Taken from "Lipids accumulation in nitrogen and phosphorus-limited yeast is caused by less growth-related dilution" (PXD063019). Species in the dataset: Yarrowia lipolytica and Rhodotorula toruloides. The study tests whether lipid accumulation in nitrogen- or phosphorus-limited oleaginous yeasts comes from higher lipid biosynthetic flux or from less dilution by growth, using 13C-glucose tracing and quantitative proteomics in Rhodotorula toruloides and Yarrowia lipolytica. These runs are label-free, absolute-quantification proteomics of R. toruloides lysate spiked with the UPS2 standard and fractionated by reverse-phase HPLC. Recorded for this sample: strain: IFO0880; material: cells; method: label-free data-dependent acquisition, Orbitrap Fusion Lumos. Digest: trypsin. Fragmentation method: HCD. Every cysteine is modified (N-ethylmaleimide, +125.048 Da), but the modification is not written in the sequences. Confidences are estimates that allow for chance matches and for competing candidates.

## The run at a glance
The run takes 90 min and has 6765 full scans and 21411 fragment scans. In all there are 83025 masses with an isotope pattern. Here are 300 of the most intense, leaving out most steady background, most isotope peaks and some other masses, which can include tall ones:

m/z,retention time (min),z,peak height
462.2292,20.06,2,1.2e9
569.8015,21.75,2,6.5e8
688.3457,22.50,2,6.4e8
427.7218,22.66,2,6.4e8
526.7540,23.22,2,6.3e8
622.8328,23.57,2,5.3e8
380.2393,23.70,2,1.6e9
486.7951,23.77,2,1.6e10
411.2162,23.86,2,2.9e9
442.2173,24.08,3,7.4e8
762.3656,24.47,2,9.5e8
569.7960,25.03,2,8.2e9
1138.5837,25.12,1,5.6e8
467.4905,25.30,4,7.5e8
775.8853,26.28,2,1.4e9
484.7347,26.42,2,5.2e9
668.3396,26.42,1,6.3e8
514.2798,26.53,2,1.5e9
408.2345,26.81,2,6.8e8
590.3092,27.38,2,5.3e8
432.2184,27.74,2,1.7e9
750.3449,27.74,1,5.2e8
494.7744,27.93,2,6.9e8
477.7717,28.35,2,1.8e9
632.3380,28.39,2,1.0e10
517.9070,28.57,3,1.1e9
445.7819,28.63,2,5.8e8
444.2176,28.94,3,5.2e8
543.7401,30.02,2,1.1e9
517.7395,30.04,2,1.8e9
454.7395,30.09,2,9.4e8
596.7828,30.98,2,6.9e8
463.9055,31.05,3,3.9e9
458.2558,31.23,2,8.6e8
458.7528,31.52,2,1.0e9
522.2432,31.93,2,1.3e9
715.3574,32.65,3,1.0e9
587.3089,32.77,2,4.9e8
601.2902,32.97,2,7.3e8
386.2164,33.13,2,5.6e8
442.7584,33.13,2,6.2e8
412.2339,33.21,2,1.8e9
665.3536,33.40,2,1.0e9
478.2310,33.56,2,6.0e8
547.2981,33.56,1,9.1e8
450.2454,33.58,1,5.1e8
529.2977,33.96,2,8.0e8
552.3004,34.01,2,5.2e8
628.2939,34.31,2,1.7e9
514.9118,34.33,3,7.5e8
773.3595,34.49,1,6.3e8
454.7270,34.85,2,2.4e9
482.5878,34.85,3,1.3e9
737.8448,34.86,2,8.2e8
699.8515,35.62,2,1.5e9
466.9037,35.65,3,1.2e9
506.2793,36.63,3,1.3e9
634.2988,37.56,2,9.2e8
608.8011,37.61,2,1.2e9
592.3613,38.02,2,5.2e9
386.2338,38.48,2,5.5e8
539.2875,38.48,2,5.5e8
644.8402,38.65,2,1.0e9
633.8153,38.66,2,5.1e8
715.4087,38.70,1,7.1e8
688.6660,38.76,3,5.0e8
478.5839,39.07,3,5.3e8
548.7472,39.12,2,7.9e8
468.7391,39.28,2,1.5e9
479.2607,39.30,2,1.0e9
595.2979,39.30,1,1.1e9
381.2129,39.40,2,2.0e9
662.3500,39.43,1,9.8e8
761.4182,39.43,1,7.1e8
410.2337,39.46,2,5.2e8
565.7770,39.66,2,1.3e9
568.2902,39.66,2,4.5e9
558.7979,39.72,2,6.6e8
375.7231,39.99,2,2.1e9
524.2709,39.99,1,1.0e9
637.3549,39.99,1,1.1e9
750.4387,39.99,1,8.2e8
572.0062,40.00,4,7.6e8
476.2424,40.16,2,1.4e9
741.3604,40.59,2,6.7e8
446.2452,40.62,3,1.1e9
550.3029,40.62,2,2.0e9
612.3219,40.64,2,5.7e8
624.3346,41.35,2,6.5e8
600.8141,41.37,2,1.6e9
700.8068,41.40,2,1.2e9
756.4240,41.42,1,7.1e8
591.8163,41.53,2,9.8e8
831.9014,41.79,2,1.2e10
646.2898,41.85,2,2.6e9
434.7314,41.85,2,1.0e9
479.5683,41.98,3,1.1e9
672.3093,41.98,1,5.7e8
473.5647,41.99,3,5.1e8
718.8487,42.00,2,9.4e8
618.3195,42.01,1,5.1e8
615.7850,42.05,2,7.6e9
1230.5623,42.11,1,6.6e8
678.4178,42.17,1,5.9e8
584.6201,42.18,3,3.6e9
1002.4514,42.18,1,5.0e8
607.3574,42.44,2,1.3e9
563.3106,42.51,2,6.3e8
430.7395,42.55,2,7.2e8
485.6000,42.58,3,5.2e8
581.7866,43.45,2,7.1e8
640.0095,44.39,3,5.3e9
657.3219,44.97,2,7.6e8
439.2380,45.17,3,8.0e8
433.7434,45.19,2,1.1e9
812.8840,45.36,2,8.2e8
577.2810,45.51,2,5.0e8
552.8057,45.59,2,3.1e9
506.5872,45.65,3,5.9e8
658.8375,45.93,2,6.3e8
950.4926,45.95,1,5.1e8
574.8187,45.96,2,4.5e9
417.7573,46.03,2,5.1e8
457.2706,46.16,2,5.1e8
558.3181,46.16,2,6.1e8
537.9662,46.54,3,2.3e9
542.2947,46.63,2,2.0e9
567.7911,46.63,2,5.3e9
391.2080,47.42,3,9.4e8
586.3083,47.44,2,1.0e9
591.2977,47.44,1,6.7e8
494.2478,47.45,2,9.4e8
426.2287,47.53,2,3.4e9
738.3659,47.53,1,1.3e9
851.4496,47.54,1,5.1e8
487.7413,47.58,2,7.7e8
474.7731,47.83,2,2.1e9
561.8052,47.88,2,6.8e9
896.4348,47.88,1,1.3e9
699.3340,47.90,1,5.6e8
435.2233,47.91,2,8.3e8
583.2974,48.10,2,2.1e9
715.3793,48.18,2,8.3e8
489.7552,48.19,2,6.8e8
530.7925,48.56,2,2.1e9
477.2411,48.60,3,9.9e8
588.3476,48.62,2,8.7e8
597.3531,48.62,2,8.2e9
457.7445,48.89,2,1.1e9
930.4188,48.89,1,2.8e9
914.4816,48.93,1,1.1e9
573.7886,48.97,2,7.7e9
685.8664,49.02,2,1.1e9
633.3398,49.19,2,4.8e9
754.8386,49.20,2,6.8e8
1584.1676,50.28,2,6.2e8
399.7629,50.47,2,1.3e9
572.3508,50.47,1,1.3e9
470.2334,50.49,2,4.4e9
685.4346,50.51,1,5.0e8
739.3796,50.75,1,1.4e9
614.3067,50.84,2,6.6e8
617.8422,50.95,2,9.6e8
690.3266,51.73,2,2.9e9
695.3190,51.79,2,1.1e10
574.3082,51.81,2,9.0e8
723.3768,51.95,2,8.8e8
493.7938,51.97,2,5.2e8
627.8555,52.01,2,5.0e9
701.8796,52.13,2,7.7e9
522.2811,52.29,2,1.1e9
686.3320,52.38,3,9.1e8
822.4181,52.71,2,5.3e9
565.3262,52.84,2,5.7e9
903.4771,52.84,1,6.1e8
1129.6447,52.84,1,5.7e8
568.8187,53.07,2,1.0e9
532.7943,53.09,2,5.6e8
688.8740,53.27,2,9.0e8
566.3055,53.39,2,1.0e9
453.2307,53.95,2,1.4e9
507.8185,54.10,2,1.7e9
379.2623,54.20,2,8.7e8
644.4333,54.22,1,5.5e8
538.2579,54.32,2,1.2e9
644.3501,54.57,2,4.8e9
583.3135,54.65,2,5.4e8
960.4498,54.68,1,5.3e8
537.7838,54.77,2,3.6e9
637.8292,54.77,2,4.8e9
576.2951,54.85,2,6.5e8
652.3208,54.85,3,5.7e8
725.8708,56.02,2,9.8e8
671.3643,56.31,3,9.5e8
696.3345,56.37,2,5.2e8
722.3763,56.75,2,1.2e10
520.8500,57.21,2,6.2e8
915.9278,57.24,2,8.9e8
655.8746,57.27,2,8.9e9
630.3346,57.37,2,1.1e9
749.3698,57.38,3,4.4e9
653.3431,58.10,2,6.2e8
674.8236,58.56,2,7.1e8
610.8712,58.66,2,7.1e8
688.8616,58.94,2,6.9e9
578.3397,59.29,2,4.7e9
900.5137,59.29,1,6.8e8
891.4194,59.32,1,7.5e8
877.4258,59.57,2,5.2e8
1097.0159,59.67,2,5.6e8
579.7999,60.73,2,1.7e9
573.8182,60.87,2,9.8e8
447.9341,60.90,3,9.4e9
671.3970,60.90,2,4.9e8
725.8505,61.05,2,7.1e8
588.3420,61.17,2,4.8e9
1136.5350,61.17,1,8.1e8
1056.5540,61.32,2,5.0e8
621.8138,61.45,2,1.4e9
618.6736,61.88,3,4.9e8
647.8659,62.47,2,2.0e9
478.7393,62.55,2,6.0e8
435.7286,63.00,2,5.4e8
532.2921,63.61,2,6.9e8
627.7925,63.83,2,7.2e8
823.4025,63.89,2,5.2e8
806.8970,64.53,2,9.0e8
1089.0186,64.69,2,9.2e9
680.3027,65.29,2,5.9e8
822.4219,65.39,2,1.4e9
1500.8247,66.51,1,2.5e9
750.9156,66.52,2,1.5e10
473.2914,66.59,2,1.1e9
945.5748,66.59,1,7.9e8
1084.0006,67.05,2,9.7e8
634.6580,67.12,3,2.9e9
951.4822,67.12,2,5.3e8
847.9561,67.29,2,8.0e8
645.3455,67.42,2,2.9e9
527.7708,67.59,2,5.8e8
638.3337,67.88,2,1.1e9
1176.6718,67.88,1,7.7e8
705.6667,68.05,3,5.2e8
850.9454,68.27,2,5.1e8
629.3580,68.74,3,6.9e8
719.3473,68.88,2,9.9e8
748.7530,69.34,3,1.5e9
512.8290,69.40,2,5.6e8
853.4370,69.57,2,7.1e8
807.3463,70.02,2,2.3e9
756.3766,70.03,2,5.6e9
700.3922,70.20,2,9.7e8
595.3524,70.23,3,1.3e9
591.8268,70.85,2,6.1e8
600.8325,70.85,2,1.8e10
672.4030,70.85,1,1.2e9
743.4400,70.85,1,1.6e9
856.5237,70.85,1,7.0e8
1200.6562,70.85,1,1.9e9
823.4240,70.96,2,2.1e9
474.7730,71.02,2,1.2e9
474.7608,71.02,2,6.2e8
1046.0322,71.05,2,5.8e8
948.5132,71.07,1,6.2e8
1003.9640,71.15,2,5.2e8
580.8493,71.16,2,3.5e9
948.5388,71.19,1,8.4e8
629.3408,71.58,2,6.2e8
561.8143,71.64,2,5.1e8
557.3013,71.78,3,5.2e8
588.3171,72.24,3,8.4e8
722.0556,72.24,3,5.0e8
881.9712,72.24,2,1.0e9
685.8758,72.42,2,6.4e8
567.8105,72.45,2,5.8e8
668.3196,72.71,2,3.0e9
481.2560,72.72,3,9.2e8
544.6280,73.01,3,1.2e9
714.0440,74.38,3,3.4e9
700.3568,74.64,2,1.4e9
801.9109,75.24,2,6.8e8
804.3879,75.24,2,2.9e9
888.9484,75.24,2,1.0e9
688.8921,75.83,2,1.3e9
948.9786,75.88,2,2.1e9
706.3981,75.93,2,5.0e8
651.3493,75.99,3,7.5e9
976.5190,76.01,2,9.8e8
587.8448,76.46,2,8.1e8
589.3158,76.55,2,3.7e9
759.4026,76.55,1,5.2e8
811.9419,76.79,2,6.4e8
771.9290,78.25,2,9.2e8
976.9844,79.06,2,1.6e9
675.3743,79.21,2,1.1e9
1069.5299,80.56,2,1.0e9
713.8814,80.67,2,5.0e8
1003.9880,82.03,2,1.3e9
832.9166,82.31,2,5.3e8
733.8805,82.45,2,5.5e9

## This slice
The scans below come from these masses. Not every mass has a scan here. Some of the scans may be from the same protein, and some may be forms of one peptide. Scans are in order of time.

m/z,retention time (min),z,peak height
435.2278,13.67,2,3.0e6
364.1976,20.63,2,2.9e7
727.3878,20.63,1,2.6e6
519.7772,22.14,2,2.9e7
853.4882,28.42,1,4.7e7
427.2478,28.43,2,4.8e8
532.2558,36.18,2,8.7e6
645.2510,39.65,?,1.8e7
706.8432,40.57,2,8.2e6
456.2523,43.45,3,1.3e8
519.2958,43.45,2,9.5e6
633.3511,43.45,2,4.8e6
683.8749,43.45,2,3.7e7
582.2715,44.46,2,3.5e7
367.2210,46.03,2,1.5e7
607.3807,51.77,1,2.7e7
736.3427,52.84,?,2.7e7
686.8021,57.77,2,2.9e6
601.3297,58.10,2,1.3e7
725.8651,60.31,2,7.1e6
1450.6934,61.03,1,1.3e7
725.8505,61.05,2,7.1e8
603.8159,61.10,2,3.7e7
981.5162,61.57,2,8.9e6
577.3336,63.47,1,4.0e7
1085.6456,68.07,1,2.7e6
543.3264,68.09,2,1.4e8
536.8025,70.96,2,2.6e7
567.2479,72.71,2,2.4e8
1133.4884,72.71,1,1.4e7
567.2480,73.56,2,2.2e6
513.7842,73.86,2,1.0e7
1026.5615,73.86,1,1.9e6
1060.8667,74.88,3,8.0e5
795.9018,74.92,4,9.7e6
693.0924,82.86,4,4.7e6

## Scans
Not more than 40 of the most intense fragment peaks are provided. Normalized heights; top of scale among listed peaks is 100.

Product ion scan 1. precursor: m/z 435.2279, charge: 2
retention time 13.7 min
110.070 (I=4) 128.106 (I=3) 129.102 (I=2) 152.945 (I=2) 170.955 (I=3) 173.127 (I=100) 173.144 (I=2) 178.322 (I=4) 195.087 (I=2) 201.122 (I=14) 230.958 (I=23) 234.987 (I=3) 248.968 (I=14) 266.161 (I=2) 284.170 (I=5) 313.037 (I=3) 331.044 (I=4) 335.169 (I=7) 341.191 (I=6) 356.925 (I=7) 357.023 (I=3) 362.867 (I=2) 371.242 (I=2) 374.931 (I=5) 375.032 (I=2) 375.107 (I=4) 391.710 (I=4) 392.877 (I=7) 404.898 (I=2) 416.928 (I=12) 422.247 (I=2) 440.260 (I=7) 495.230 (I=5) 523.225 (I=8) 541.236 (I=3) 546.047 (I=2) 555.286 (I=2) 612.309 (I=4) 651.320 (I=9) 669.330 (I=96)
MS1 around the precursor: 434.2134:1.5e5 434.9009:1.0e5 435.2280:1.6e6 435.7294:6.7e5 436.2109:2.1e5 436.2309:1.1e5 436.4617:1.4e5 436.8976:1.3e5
Best candidate: SIGGDVGHK (0.98)
Marked peaks:
110.070 → imm(H)
129.102 → y1-H2O+
173.127 → a2+
195.087 → int GH
201.122 → b2+
266.161 → y2-H2O+
284.170 → y2+
335.169 → y7++
341.191 → y3+
391.710 → y8++
422.247 → y4-H2O+
440.260 → y4+
555.286 → y5+
612.309 → y6+
651.320 → y7-H2O+
669.330 → y7+

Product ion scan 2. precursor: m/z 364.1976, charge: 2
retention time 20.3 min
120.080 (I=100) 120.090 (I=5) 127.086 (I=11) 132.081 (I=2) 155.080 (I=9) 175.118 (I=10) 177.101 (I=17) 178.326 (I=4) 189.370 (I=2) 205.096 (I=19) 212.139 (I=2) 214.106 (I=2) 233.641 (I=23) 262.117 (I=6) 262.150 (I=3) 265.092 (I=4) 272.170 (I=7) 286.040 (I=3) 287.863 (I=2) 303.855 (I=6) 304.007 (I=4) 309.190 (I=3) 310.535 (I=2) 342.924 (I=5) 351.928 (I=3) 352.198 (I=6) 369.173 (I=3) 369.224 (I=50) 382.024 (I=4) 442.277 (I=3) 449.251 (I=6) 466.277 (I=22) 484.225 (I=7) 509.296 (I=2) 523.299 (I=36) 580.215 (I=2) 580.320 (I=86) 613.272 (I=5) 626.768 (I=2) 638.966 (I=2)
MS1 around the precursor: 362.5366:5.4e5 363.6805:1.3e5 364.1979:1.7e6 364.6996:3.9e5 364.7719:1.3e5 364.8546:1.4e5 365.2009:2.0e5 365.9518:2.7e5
Best candidate: FGGPPPR (0.99)
Marked peaks:
120.080 → imm(F)
127.086 → int GP-CO
155.080 → int GP
175.118 → y1+
177.101 → a2+
205.096 → b2+
233.641 → y4++
262.117 → b3+
262.150 → y5++
272.170 → y2+
352.198 → y3-NH3+
369.224 → y3+
449.251 → y4-NH3+
466.277 → y4+
523.299 → y5+
580.320 → y6+

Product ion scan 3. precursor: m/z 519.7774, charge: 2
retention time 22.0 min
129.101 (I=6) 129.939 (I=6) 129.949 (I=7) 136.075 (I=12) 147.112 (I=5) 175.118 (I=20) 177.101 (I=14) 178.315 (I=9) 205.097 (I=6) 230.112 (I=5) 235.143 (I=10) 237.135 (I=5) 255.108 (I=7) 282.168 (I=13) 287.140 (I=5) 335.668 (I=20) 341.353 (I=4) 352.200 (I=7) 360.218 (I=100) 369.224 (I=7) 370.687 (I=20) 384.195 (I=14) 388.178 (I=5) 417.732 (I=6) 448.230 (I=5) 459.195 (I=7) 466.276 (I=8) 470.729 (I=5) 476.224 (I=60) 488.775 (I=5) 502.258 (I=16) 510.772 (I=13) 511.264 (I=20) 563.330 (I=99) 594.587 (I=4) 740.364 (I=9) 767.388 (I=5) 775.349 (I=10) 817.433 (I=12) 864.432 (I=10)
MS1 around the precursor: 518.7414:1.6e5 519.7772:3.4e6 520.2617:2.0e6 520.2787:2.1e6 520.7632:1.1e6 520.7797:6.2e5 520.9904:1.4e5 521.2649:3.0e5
Best candidate: GFDRPPPPR (0.99)
Marked peaks:
175.118 → y1+
177.101 → a2+
205.097 → b2+
282.168 → y5++
287.140 → b5++
335.668 → b6++
352.200 → y3-NH3+
360.218 → y6++
369.224 → y3+
384.195 → b7++
417.732 → y7++
448.230 → a4+
459.195 → b4-NH3+
466.276 → y4+
476.224 → b4+
510.772 → p-H2O++
511.264 → p-NH3++
563.330 → y5+
767.388 → b7+
817.433 → y7-NH3+
864.432 → b8+

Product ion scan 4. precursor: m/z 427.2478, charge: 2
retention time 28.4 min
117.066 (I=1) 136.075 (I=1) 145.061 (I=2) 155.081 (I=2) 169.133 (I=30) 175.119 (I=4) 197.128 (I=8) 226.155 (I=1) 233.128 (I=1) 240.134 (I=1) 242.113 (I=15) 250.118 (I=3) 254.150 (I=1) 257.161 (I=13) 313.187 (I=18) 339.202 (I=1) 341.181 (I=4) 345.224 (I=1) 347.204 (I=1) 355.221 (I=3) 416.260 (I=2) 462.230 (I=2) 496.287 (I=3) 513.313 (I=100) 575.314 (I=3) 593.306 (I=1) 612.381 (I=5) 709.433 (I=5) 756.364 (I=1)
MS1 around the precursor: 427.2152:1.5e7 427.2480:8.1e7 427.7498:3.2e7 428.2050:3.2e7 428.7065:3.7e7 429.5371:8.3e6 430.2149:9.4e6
Best candidate: SGPVPAAVR (0.99)
Marked peaks:
117.066 → a2+
145.061 → b2+
155.081 → int GP
169.133 → int PV-CO
175.119 → y1+
197.128 → int PV
240.134 → int PAA
242.113 → b3+
254.150 → int GPV
257.161 → y5++
313.187 → a4+
339.202 → int VPAA
341.181 → b4+
345.224 → y3+
355.221 → y7++
416.260 → y4+
496.287 → y5-NH3+
513.313 → y5+
612.381 → y6+
709.433 → y7+

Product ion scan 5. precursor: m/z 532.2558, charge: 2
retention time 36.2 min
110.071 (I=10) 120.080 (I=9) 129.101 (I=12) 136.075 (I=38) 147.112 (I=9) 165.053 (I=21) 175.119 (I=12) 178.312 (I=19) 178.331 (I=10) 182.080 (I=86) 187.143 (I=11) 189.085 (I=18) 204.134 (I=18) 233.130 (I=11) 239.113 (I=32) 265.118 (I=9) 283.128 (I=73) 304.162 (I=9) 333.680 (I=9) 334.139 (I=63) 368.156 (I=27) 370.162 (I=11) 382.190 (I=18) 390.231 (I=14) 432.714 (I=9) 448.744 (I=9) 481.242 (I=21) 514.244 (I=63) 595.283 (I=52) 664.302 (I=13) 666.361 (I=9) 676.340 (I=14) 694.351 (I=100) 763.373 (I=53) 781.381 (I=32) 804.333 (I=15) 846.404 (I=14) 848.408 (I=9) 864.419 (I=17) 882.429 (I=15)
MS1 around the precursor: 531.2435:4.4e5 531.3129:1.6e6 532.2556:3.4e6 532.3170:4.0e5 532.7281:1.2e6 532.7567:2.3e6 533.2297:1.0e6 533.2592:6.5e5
Best candidate: THELNVSTY (0.99)
Marked peaks:
110.071 → imm(H)
136.075 → imm(Y)
182.080 → y1+
189.085 → int ST
239.113 → b2+
265.118 → y2-H2O+
283.128 → y2+
368.156 → b3+
370.162 → y3+
382.190 → b7-H2O++
432.714 → b8-H2O++
481.242 → b4+
595.283 → b5+
676.340 → b6-H2O+
694.351 → b6+
763.373 → b7-H2O+
781.381 → b7+
864.419 → b8-H2O+
882.429 → b8+

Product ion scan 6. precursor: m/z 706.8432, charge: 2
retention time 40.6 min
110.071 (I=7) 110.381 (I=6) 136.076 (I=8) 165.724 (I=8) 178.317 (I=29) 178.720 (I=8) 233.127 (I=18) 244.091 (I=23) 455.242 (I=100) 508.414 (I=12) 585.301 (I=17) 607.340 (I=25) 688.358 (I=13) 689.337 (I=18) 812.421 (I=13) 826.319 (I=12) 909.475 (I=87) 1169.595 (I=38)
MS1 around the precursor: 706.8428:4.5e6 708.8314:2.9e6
Best candidate: DQPYPPNSPELR (0.90)
Marked peaks:
136.076 → imm(Y)
244.091 → b2+
455.242 → y8++
585.301 → y10++
812.421 → y7+
909.475 → y8+
1169.595 → y10+

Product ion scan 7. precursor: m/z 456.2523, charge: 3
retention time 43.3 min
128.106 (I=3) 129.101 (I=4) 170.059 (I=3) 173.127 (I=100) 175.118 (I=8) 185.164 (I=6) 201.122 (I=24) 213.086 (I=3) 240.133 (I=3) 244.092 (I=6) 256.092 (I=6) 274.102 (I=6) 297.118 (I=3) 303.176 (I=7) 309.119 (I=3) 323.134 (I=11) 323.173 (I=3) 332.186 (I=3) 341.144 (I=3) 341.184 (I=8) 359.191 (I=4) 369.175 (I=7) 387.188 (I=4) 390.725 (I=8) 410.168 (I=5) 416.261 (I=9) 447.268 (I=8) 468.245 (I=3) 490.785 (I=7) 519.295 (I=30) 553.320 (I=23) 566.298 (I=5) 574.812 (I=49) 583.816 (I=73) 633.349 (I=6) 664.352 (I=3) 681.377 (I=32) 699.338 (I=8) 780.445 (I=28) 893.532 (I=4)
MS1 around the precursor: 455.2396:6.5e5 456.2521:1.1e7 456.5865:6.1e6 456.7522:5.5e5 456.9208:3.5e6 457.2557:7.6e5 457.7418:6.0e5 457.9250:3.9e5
Best candidate: TVEGSIVQHLQR (0.99)
Marked peaks:
173.127 → a2+
175.118 → y1+
201.122 → b2+
256.092 → int EGS-H2O
274.102 → int EGS
303.176 → y2+
359.191 → a4+
369.175 → b4-H2O+
387.188 → b4+
390.725 → y6++
416.261 → y3+
447.268 → y7++
490.785 → y8++
519.295 → y9++
553.320 → y4+
574.812 → y10-H2O++
583.816 → y10++
633.349 → y11++
664.352 → y5-NH3+
681.377 → y5+
780.445 → y6+
893.532 → y7+

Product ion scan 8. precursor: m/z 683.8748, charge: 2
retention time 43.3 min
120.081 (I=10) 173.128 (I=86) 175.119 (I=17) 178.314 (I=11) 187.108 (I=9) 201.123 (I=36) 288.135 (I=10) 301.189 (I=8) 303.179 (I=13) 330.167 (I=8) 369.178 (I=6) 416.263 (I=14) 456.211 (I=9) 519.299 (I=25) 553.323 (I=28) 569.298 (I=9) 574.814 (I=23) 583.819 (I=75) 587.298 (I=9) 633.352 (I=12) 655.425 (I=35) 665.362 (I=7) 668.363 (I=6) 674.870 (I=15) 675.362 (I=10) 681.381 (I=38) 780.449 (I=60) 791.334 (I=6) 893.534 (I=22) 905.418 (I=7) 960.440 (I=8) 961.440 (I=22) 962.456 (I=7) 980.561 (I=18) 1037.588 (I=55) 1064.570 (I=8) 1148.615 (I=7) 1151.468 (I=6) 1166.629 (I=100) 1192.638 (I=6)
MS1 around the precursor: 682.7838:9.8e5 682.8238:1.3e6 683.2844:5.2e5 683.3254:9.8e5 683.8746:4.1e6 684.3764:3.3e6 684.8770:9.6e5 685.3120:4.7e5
The same neutral mass as scan 7, at another charge and at about the same time. Recurring here: scan 7's y3+, y4+, y5+, y6+, y7+, y9++, y10++ and y11++.
Best candidate: TVEGSIVQHLQR (0.99)
Marked peaks:
173.128 → a2+
175.119 → y1+
201.123 → b2+
303.179 → y2+
330.167 → b3+
369.178 → b4-H2O+
416.263 → y3+
456.211 → b5-H2O+
519.299 → y9++
553.323 → y4+
569.298 → b6-H2O+
574.814 → y10-H2O++
583.819 → y10++
633.352 → y11++
668.363 → b7-H2O+
674.870 → p-H2O++
675.362 → p-NH3++
681.381 → y5+
780.449 → y6+
893.534 → y7+
980.561 → y8+
1037.588 → y9+
1064.570 → b10+
1148.615 → y10-H2O+
1166.629 → y10+
1192.638 → b11+

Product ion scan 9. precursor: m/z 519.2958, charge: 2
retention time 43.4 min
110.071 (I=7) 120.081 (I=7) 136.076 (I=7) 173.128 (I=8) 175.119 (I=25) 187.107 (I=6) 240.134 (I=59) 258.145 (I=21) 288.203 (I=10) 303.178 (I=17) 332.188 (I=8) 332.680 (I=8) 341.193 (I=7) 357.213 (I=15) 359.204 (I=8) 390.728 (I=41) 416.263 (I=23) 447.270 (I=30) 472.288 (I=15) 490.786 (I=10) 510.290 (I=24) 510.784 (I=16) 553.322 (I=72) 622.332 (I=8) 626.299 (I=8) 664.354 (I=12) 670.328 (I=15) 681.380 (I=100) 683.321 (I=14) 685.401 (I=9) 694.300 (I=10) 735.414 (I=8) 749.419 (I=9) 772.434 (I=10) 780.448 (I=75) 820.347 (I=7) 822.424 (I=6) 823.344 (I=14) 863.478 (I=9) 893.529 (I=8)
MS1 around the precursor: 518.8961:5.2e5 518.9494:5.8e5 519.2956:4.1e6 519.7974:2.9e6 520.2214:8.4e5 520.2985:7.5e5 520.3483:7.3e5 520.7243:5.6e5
Relative to scan 8, this peptide measures about 329.16 Da lighter. The two peak together, so the shorter may have broken off the longer in the ion source. The peaks in common include that scan's y1+, y2+, y3+, y4+, y5+, y6+ and y7+. Moved by the same mass: scan 8's b10+ to 735.414 (b7+ here), b11+ to 863.478 (b8+ here).
Best candidate: GSIVQHLQR (0.99)
Marked peaks:
110.071 → imm(H)
175.119 → y1+
240.134 → b3-H2O+
258.145 → b3+
303.178 → y2+
332.680 → y5-NH3++
341.193 → y5++
357.213 → b4+
359.204 → b7-H2O++
390.728 → y6++
416.263 → y3+
447.270 → y7++
490.786 → y8++
510.290 → p-H2O++
510.784 → p-NH3++
553.322 → y4+
622.332 → b6+
664.354 → y5-NH3+
681.380 → y5+
735.414 → b7+
780.448 → y6+
863.478 → b8+
893.529 → y7+

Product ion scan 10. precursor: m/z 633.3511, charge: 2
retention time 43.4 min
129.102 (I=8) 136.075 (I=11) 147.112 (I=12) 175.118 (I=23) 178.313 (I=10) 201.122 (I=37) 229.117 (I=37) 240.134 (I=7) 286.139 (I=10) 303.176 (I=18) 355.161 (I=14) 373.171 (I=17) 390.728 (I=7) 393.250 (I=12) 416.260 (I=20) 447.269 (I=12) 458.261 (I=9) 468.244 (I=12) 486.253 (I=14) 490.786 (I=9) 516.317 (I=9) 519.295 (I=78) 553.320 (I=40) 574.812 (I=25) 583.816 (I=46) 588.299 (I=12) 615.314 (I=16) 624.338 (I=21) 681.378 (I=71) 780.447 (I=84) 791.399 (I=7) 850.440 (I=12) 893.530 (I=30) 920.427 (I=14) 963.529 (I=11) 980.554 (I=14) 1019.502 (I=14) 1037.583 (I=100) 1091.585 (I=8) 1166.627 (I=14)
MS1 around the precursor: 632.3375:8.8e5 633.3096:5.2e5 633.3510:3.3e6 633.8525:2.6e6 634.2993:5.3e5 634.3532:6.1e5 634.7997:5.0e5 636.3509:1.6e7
Relative to scan 8, the neutral mass is about 101.05 Da lighter. The two peak together, so the shorter may have broken off the longer in the ion source. The peaks in common include that scan's y5+, y6+, y7+, y8+, y9+, y9++, y10+ and y10++. Moved by the same mass: scan 8's b3+ to 229.117 (b2+ here), b10+ to 963.529 (b9+ here), b11+ to 1091.585 (b10+ here).
Best candidate: VEGSIVQHLQR (0.99)
Marked peaks:
175.118 → y1+
201.122 → a2+
229.117 → b2+
286.139 → b3+
303.176 → y2+
355.161 → b4-H2O+
373.171 → b4+
390.728 → y6++
416.260 → y3+
447.269 → y7++
458.261 → a5+
468.244 → b5-H2O+
486.253 → b5+
490.786 → y8++
519.295 → y9++
553.320 → y4+
574.812 → y10-H2O++
583.816 → y10++
624.338 → p-H2O++
681.378 → y5+
780.447 → y6+
850.440 → b8+
893.530 → y7+
963.529 → b9+
980.554 → y8+
1037.583 → y9+
1091.585 → b10+
1166.627 → y10+

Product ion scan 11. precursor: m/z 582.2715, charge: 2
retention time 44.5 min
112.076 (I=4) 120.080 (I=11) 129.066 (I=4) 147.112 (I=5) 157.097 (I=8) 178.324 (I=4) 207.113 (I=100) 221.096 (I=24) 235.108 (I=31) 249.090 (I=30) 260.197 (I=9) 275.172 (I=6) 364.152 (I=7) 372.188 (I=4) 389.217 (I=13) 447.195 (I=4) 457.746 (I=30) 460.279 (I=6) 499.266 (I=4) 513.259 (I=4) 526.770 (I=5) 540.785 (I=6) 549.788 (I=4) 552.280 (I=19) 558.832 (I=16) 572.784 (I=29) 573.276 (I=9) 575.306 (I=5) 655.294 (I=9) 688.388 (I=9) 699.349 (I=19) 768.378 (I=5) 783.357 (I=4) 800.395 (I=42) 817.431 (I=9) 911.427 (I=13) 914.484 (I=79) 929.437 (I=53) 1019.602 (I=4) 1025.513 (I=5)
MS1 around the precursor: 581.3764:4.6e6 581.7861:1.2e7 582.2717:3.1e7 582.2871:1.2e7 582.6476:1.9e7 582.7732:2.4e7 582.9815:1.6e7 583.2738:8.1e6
Best candidate: SFETFYNQK (0.99)
Marked peaks:
120.080 → imm(F)
147.112 → y1+
207.113 → a2+
235.108 → b2+
275.172 → y2+
364.152 → b3+
372.188 → y3-NH3+
389.217 → y3+
552.280 → y4+
699.349 → y5+
800.395 → y6+
911.427 → y7-H2O+
929.437 → y7+
Probable second peptide in the scan: M(ox)TPELDAEIK, 2+, precursor 581.79. Ions: b2+ 249.090, y2+ 260.197, y4+ 460.279, y5+ 575.306, y6+ 688.388, y7+ 817.431, y8+ 914.484

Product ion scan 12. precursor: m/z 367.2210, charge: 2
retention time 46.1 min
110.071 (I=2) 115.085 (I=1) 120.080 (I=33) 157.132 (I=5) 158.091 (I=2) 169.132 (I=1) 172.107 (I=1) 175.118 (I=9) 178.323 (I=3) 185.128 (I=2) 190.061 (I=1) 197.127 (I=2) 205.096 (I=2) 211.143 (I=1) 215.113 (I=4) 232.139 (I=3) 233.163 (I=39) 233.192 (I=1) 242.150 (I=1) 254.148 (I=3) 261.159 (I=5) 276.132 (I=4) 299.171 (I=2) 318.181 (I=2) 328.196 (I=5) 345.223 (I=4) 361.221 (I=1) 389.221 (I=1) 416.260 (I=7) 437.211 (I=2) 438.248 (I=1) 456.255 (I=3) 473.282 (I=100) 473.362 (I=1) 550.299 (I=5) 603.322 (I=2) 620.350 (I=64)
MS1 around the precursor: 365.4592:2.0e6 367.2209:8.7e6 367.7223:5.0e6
Best candidate: IFGALGR (0.99)
Marked peaks:
120.080 → imm(F)
157.132 → int AL-CO
158.091 → y1-NH3+
175.118 → y1+
185.128 → int AL
205.096 → int FG
215.113 → y2-NH3+
232.139 → y2+
233.163 → a2+
242.150 → int GAL
261.159 → b2+
276.132 → int FGA
299.171 → int GALG
318.181 → b3+
328.196 → y3-NH3+
345.223 → y3+
361.221 → a4+
389.221 → b4+
416.260 → y4+
456.255 → y5-NH3+
473.282 → y5+
603.322 → y6-NH3+
620.350 → y6+

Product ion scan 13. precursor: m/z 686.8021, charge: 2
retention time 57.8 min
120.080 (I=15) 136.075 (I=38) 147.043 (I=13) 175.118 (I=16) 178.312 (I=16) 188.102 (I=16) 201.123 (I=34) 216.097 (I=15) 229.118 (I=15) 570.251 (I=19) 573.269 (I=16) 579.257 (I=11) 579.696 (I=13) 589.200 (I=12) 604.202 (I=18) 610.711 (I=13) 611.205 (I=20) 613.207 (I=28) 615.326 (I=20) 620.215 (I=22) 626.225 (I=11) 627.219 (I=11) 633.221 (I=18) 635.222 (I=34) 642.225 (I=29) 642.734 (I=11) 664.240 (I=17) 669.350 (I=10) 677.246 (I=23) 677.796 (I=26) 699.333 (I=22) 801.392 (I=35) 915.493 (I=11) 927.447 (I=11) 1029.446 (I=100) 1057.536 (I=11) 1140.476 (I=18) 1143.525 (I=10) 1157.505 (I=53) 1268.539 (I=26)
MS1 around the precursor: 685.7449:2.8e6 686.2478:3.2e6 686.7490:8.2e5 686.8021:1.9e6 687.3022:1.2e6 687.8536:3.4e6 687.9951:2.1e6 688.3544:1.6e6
Best candidate: NTQCDACIVR (0.99)
Marked peaks:
175.118 → y1+
188.102 → a2+
216.097 → b2+
570.251 → y8-H2O++
579.257 → y8++
615.326 → y4+
677.796 → p-H2O++
801.392 → y6+
1029.446 → y7+
1140.476 → y8-NH3+
1157.505 → y8+

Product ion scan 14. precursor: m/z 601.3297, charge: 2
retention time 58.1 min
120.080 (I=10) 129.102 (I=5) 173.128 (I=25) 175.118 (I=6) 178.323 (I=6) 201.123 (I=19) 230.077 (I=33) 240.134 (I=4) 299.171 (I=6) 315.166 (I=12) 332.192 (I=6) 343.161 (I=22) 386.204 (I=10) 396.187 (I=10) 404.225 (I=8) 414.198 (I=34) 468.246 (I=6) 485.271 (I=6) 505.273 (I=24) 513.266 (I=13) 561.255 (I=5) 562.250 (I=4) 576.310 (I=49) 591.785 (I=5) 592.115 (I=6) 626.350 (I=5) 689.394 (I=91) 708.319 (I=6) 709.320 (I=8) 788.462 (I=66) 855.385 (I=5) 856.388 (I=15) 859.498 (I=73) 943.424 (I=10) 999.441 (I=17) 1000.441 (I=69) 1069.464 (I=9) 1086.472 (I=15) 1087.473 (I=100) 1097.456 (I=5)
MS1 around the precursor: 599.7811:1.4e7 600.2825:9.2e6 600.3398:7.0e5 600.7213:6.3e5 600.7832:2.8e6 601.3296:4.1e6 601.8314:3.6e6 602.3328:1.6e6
Best candidate: DGGLAVLATSAAR (0.99)
Marked peaks:
175.118 → y1+
230.077 → b3+
299.171 → int GGLA
315.166 → a4+
343.161 → b4+
386.204 → a5+
396.187 → b5-H2O+
404.225 → y4+
414.198 → b5+
485.271 → a6+
505.273 → y5+
513.266 → b6+
576.310 → y6+
626.350 → b7+
689.394 → y7+
788.462 → y8+
859.498 → y9+

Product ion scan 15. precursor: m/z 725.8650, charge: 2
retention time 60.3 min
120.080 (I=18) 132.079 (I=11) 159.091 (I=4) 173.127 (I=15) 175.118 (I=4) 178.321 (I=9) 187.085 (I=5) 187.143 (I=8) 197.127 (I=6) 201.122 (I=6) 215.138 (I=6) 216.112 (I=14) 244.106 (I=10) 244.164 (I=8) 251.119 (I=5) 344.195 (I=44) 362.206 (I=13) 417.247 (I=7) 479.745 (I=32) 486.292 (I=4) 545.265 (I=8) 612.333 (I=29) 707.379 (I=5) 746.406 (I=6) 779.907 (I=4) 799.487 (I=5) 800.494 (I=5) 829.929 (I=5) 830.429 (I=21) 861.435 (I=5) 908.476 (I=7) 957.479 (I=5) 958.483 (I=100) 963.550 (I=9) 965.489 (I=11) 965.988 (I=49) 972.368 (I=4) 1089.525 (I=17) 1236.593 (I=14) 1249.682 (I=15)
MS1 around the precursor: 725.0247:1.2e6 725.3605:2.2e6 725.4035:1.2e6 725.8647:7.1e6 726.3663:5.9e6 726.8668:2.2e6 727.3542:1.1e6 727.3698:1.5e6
Best candidate: LTFMPDQGSVEVK (0.90)
Marked peaks:
120.080 → imm(F)
187.143 → a2+
197.127 → b2-H2O+
215.138 → b2+
344.195 → b3-H2O+
362.206 → b3+
479.745 → y9++
545.265 → y10++
746.406 → y7+
861.435 → y8+
958.483 → y9+
1089.525 → y10+
1236.593 → y11+

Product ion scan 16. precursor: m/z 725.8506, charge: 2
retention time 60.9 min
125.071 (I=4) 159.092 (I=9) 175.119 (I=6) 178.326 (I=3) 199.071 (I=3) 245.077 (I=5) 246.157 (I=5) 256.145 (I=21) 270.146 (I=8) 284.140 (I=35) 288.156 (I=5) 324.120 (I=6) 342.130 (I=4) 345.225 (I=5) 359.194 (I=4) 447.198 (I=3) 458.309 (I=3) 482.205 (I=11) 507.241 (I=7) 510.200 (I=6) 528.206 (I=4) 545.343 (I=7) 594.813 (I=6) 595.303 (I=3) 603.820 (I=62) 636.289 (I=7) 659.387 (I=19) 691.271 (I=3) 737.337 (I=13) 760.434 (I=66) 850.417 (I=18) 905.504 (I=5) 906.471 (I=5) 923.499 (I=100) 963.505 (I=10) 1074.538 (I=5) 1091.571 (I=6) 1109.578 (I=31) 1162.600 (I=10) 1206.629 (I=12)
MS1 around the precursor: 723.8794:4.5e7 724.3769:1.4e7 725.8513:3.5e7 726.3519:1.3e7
Best candidate: EDPWYTNSLVAR (0.99)
Marked peaks:
159.092 → imm(W)
175.119 → y1+
245.077 → b2+
246.157 → y2+
256.145 → int PW-CO
284.140 → int PW
324.120 → b3-H2O+
342.130 → b3+
345.225 → y3+
458.309 → y4+
510.200 → b4-H2O+
528.206 → b4+
545.343 → y5+
594.813 → y10-H2O++
595.303 → y10-NH3++
603.820 → y10++
659.387 → y6+
691.271 → b5+
760.434 → y7+
906.471 → y8-NH3+
923.499 → y8+
1091.571 → y9-H2O+
1109.578 → y9+
1206.629 → y10+
Probable second peptide in the scan: SSIAQILTESSGEK, 2+, precursor 725.37. Ions: b3+ 288.156, b4+ 359.194, y5+ 507.241, y6+ 636.289, y7+ 737.337, y8+ 850.417, y9+ 963.505, y11+ 1162.600

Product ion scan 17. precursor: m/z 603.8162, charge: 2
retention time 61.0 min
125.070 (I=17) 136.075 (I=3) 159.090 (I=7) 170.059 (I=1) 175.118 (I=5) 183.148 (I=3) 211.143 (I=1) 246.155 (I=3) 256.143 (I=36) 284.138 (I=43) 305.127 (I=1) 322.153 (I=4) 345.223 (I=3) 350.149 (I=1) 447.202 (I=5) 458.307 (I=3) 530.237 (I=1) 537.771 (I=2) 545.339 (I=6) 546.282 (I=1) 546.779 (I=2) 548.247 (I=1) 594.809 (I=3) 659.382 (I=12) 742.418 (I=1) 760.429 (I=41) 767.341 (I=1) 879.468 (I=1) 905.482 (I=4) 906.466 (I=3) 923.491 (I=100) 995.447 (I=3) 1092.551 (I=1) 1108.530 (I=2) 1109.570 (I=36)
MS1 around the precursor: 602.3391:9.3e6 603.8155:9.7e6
Against scan 16, the neutral mass is about 244.07 Da lighter. Shared peaks include scan 16's y2+, y3+, y4+, y5+, y6+, y7+, y8+ and y9+. Shifted by that mass: that scan's b4+ to 284.138 (b2+ here), b5+ to 447.202 (b3+ here).
Best candidate: PWYTNSLVAR (0.99)
Marked peaks:
136.075 → imm(Y)
159.090 → imm(W)
175.118 → y1+
246.155 → y2+
256.143 → a2+
284.138 → b2+
322.153 → int WY-CO
345.223 → y3+
350.149 → int WY
447.202 → b3+
458.307 → y4+
530.237 → b4-H2O+
545.339 → y5+
546.282 → y9-H2O++
546.779 → y9-NH3++
548.247 → b4+
594.809 → p-H2O++
659.382 → y6+
742.418 → y7-H2O+
760.429 → y7+
905.482 → y8-H2O+
906.466 → y8-NH3+
923.491 → y8+
1092.551 → y9-NH3+
1109.570 → y9+

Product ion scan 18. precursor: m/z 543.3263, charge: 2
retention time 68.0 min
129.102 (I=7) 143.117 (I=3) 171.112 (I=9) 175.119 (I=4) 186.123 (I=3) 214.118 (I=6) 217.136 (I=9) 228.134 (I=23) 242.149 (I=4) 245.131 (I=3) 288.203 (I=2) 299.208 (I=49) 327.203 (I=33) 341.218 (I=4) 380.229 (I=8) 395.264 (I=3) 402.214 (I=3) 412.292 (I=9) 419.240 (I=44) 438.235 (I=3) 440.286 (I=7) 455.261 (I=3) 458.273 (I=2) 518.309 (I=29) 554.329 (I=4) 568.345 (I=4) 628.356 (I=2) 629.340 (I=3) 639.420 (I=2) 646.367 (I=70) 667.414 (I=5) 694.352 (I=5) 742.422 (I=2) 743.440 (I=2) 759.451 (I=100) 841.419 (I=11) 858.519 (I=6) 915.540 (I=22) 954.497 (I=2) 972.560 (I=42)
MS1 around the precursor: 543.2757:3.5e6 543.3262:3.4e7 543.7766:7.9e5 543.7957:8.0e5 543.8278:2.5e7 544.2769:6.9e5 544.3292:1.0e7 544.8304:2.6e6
Best candidate: LGGVIQVPFR (0.99)
Marked peaks:
143.117 → a2+
171.112 → b2+
175.119 → y1+
214.118 → int GGV
228.134 → b3+
242.149 → int IQ
299.208 → a4+
327.203 → b4+
341.218 → int VIQ
380.229 → y6++
402.214 → y3-NH3+
412.292 → a5+
419.240 → y3+
440.286 → b5+
458.273 → y8++
518.309 → y4+
568.345 → b6+
629.340 → y5-NH3+
639.420 → a7+
646.367 → y5+
667.414 → b7+
742.422 → y6-NH3+
759.451 → y6+
858.519 → y7+
915.540 → y8+
972.560 → y9+

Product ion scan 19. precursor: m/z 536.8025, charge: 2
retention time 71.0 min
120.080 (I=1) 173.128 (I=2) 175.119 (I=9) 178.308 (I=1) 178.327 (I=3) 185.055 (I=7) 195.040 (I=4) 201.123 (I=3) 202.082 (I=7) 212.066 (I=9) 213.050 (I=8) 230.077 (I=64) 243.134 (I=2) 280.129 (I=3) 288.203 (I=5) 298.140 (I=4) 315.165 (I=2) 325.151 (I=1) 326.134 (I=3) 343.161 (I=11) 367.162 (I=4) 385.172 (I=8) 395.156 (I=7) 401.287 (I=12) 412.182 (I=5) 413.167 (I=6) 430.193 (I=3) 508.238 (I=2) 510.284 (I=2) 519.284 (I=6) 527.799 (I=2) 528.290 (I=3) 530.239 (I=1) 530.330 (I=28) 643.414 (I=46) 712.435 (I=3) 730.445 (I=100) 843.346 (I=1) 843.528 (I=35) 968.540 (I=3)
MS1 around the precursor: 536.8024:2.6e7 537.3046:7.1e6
Best candidate: DNLSLELLR (0.99)
Marked peaks:
173.128 → int LS-CO
175.119 → y1+
201.123 → int LS
202.082 → a2+
212.066 → b2-H2O+
213.050 → b2-NH3+
230.077 → b2+
243.134 → int LE
288.203 → y2+
315.165 → a3+
325.151 → b3-H2O+
326.134 → b3-NH3+
343.161 → b3+
401.287 → y3+
412.182 → b4-H2O+
413.167 → b4-NH3+
430.193 → b4+
527.799 → p-H2O++
528.290 → p-NH3++
530.330 → y4+
643.414 → y5+
712.435 → y6-H2O+
730.445 → y6+
843.528 → y7+

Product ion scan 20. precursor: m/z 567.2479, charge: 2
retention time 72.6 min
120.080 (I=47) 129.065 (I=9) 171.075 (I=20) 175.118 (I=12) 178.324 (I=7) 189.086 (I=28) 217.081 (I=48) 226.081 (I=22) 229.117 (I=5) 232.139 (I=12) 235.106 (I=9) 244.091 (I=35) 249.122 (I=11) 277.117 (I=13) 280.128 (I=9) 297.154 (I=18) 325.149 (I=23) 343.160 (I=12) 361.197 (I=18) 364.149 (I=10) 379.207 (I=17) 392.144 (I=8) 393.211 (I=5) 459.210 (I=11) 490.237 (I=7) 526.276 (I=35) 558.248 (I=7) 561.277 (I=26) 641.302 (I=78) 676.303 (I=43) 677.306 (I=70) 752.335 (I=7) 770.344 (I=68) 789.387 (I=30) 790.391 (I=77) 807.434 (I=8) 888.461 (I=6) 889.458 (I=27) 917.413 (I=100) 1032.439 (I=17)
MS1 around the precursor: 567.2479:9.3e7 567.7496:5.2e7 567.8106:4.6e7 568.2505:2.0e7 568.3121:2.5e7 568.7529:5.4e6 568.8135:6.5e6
Best candidate: TDFEDFFGR (0.99)
Marked peaks:
120.080 → imm(F)
175.118 → y1+
189.086 → a2+
217.081 → b2+
232.139 → y2+
249.122 → int FE-CO
277.117 → int FE
361.197 → y3-H2O+
364.149 → b3+
379.207 → y3+
392.144 → int DFE
459.210 → y7++
526.276 → y4+
641.302 → y5+
752.335 → y6-H2O+
770.344 → y6+
917.413 → y7+
1032.439 → y8+

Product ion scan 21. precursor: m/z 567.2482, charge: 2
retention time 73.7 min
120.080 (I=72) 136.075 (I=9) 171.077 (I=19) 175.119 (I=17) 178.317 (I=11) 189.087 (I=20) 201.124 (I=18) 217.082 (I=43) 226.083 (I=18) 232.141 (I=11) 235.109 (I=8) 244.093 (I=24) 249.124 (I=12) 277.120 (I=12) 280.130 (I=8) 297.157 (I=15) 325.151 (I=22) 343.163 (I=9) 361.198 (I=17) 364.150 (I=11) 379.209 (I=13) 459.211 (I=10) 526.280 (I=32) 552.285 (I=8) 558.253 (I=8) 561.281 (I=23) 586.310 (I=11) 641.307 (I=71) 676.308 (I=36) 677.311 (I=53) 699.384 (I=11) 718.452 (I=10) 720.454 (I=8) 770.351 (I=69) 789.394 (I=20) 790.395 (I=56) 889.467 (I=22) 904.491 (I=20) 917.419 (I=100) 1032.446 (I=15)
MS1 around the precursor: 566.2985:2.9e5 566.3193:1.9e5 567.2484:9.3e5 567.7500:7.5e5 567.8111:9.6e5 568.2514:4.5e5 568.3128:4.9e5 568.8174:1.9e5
Same precursor as scan 20. Recurring here: that scan's y2+, y3+, y4+, y5+, y6+, y7+, y7++ and y8+.
Best candidate: TDFEDFFGR (0.99)
Marked peaks:
120.080 → imm(F)
175.119 → y1+
189.087 → a2+
217.082 → b2+
232.141 → y2+
249.124 → int FE-CO
277.120 → int FE
361.198 → y3-H2O+
364.150 → b3+
379.209 → y3+
459.211 → y7++
526.280 → y4+
558.253 → p-H2O++
641.307 → y5+
770.351 → y6+
917.419 → y7+
1032.446 → y8+

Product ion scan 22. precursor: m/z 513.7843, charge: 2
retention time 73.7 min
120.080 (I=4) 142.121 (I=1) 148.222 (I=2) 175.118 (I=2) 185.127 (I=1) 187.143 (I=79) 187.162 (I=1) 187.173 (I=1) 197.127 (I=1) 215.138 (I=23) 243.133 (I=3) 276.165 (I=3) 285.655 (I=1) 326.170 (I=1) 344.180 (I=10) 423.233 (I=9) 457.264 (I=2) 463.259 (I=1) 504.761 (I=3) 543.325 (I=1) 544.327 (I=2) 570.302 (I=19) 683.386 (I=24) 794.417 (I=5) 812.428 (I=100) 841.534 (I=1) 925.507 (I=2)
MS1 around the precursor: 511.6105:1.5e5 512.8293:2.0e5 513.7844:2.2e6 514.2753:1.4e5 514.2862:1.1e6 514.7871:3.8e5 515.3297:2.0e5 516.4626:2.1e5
Best candidate: TIELFFTR (0.99)
Marked peaks:
120.080 → imm(F)
175.118 → y1+
187.143 → a2+
197.127 → b2-H2O+
215.138 → b2+
243.133 → int IE
276.165 → y2+
285.655 → y4++
326.170 → b3-H2O+
344.180 → b3+
423.233 → y3+
457.264 → b4+
463.259 → y7++
570.302 → y4+
683.386 → y5+
794.417 → y6-H2O+
812.428 → y6+
925.507 → y7+

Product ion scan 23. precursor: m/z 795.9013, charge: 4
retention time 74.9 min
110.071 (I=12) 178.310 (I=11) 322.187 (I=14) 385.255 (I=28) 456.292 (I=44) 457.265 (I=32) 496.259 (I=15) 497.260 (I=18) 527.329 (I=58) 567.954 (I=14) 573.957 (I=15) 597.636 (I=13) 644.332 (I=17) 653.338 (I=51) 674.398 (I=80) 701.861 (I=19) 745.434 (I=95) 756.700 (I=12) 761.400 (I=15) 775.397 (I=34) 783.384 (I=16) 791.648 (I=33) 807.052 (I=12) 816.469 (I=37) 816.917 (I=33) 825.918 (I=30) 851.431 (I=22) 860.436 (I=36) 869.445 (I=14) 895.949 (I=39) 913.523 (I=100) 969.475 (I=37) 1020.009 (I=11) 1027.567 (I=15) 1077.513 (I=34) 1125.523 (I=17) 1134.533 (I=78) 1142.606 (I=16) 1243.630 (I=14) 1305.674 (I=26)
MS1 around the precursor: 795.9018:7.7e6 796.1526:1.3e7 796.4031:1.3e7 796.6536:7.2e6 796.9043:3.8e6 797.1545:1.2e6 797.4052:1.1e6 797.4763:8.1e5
Best candidate: AIHNAYIAHISNPFTSAETDNPAAFAAPIR (0.99)
Marked peaks:
110.071 → imm(H)
322.187 → b3+
385.255 → y3+
456.292 → y4+
457.265 → y9++
496.259 → b9++
527.329 → y5+
644.332 → b12-H2O++
653.338 → b12++
674.398 → y6+
701.861 → b13++
745.434 → y7+
756.700 → b21+++
775.397 → b14++
791.648 → p-NH3++++
816.469 → y8+
816.917 → b15-H2O++
825.918 → b15++
860.436 → b16-H2O++
869.445 → b16++
895.949 → b17-H2O++
913.523 → y9+
969.475 → b18++
1020.009 → b19++
1027.567 → y10+
1077.513 → b20++
1125.523 → b21-H2O++
1134.533 → b21++
1243.630 → y12+
1305.674 → b12+

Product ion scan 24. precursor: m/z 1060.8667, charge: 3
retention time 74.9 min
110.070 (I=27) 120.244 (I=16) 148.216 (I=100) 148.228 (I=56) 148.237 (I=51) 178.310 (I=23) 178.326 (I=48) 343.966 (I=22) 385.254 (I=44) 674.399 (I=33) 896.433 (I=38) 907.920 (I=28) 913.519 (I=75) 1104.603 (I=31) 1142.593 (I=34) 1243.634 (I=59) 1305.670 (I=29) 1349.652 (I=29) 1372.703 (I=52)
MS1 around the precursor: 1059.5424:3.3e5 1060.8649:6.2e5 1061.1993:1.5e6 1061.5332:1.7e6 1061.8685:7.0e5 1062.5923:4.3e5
The same neutral mass as scan 23, at another charge and at about the same time. Recurring here: scan 23's b12+, y3+, y6+, y9+ and y12+.
Best candidate: AIHNAYIAHISNPFTSAETDNPAAFAAPIR (0.90)
Marked peaks:
110.070 → imm(H)
385.254 → y3+
674.399 → y6+
896.433 → b17-NH3++
913.519 → y9+
1104.603 → b10+
1142.593 → y11+
1243.634 → y12+
1305.670 → b12+
1372.703 → y13+

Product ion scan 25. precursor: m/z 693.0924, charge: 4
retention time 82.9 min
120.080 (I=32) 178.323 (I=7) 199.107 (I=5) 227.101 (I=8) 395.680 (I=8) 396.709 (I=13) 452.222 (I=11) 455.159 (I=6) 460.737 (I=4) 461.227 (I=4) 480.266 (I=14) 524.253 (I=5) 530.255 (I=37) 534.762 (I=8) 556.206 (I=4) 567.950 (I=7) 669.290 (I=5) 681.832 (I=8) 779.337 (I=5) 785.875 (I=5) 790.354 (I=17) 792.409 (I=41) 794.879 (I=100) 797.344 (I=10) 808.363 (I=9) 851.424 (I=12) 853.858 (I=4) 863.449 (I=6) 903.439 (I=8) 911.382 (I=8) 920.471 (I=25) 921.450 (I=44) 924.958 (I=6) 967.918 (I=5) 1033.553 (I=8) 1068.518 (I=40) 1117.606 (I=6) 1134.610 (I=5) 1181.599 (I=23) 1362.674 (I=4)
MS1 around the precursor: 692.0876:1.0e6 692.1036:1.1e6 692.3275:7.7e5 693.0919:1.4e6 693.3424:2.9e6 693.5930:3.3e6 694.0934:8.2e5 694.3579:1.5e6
Best candidate: HPM(ox)PELSLFLPECTLGAPTNPHAR (0.90)
Marked peaks:
120.080 → imm(F)
199.107 → int PT
227.101 → int PE
395.680 → b7-H2O++
396.709 → y7++
452.222 → b8-H2O++
455.159 → int PEC
460.737 → y9++
461.227 → b8++
480.266 → y4+
530.255 → y14+++
534.762 → b9++
556.206 → int PECT
567.950 → y15+++
669.290 → int PECTL
681.832 → y12++
785.875 → y14-H2O++
790.354 → b7-H2O+
792.409 → y7+
794.879 → y14++
808.363 → b7+
851.424 → y15++
863.449 → y8+
903.439 → b8-H2O+
920.471 → y9+
921.450 → b8+
924.958 → y16++
1033.553 → y10+
1068.518 → b9+
1117.606 → b10-CH4SO+
1134.610 → y11+
1181.599 → b10+
1362.674 → y12+

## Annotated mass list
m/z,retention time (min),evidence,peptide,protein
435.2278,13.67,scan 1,SIGGDVGHK,PH domain-containing protein (A0A0K3CQ73)
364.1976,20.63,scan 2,FGGPPPR,"BY PROTMAP: gi|472582085|gb|EMS19787.1| splicing factor, arginine/serine-rich 4 [Rhodosporidium toruloides NP11] gi|647394323|emb|CDR35552.1| RHTO0S01e01860g1_1 [Rhodosporidium toruloides] (A0A0K3CQT7)"
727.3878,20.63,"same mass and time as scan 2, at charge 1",FGGPPPR,"BY PROTMAP: gi|472582085|gb|EMS19787.1| splicing factor, arginine/serine-rich 4 [Rhodosporidium toruloides NP11] gi|647394323|emb|CDR35552.1| RHTO0S01e01860g1_1 [Rhodosporidium toruloides] (A0A0K3CQT7)"
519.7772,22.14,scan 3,GFDRPPPPR,"BY PROTMAP: gi|472582085|gb|EMS19787.1| splicing factor, arginine/serine-rich 4 [Rhodosporidium toruloides NP11] gi|647394323|emb|CDR35552.1| RHTO0S01e01860g1_1 [Rhodosporidium toruloides] (A0A0K3CQT7)"
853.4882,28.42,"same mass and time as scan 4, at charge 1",SGPVPAAVR,PH domain-containing protein (A0A0K3CQ73)
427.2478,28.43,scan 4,SGPVPAAVR,PH domain-containing protein (A0A0K3CQ73)
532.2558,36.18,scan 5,THELNVSTY,"BY PROTMAP: gi|814541231|emb|CEQ41447.1| SPOSA6832_03156, partial [Sporidiobolus salmonicolor] (A0A0K3CIM7)"
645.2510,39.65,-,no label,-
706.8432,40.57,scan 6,DQPYPPNSPELR,AP2 associated kinase 1 (A0A0K3C7H7)
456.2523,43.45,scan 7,TVEGSIVQHLQR,PH domain-containing protein (A0A0K3CQ73)
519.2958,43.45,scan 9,GSIVQHLQR,PH domain-containing protein (A0A0K3CQ73)
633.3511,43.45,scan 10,VEGSIVQHLQR,PH domain-containing protein (A0A0K3CQ73)
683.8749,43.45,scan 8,TVEGSIVQHLQR,PH domain-containing protein (A0A0K3CQ73)
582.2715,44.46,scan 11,SFETFYNQK,"BY PROTMAP: gi|814541231|emb|CEQ41447.1| SPOSA6832_03156, partial [Sporidiobolus salmonicolor] (A0A0K3CIM7)"
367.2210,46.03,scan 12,IFGALGR,PSD2
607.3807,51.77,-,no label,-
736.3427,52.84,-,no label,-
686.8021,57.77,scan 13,NTQCDACIVR,"BY PROTMAP: gi|814541231|emb|CEQ41447.1| SPOSA6832_03156, partial [Sporidiobolus salmonicolor] (A0A0K3CIM7)"
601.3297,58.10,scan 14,DGGLAVLATSAAR,AP2 associated kinase 1 (A0A0K3C7H7)
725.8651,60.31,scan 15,LTFMPDQGSVEVK,"BY PROTMAP: gi|814541231|emb|CEQ41447.1| SPOSA6832_03156, partial [Sporidiobolus salmonicolor] (A0A0K3CIM7)"
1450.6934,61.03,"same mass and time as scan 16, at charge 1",EDPWYTNSLVAR,PH domain-containing protein (A0A0K3CQ73)
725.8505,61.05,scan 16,EDPWYTNSLVAR,PH domain-containing protein (A0A0K3CQ73)
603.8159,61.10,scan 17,PWYTNSLVAR,PH domain-containing protein (A0A0K3CQ73)
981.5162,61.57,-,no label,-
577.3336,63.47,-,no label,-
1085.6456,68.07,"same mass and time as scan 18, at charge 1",LGGVIQVPFR,PH domain-containing protein (A0A0K3CQ73)
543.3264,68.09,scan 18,LGGVIQVPFR,PH domain-containing protein (A0A0K3CQ73)
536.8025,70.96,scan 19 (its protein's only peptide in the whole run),DNLSLELLR,RHTO0S18e02520g1_1 (A0A061BEZ5) (rests on one peptide)
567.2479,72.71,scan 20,TDFEDFFGR,"BY PROTMAP: gi|472582085|gb|EMS19787.1| splicing factor, arginine/serine-rich 4 [Rhodosporidium toruloides NP11] gi|647394323|emb|CDR35552.1| RHTO0S01e01860g1_1 [Rhodosporidium toruloides] (A0A0K3CQT7)"
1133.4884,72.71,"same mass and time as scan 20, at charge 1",TDFEDFFGR,"BY PROTMAP: gi|472582085|gb|EMS19787.1| splicing factor, arginine/serine-rich 4 [Rhodosporidium toruloides NP11] gi|647394323|emb|CDR35552.1| RHTO0S01e01860g1_1 [Rhodosporidium toruloides] (A0A0K3CQT7)"
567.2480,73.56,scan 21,TDFEDFFGR,"BY PROTMAP: gi|472582085|gb|EMS19787.1| splicing factor, arginine/serine-rich 4 [Rhodosporidium toruloides NP11] gi|647394323|emb|CDR35552.1| RHTO0S01e01860g1_1 [Rhodosporidium toruloides] (A0A0K3CQT7)"
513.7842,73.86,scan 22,TIELFFTR,PSD2
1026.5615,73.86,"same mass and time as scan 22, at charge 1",TIELFFTR,PSD2
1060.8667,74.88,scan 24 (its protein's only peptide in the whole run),AIHNAYIAHISNPFTSAETDNPAAFAAPIR,Trafficking protein particle complex subunit 2-like protein (A0A061ATM9) (rests on one peptide)
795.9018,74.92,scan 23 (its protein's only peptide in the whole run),AIHNAYIAHISNPFTSAETDNPAAFAAPIR,Trafficking protein particle complex subunit 2-like protein (A0A061ATM9) (rests on one peptide)
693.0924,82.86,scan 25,HPM(ox)PELSLFLPECTLGAPTNPHAR,PH domain-containing protein (A0A0K3CQ73)

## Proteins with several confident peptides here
- Scans 1, 4, 7, 8, 9, 10, 16, 17, 18 and 25: 9 peptides of PH domain-containing protein (FGENESH: predicted gene_16.40, A0A0K3CQ73). These scans cover residues 84-93, 128-139, 194-205, 352-375, 386-394 and 438-446 of its 633 residues.
- Scans 2, 3, 20 and 21: 3 peptides of BY PROTMAP: gi|472582085|gb|EMS19787.1| splicing factor, arginine/serine-rich 4 [Rhodosporidium toruloides NP11] gi|647394323|emb|CDR35552.1| RHTO0S01e01860g1_1 [Rhodosporidium toruloides] (FGENESH: predicted gene_10.269, A0A0K3CQT7). These scans cover residues 19-27, 84-90 and 109-117 of its 283 residues.
- Scans 5, 11, 13 and 15: 4 peptides of BY PROTMAP: gi|814541231|emb|CEQ41447.1| SPOSA6832_03156, partial [Sporidiobolus salmonicolor] (FGENESH: predicted gene_8.46, A0A0K3CIM7). These scans cover residues 661-669, 675-687, 694-702 and 805-814 of its 873 residues.
- Scans 6 and 14: 2 peptides of AP2 associated kinase 1 (FGENESH: predicted gene_1.281, A0A0K3C7H7). These scans cover residues 124-135 and 463-475 of its 531 residues.
- Scans 12 and 22: 2 peptides of Phosphatidylserine decarboxylase proenzyme 2 (PSD2, A0A2S9ZWU2). These scans cover residues 259-265 and 740-747 of its 1253 residues.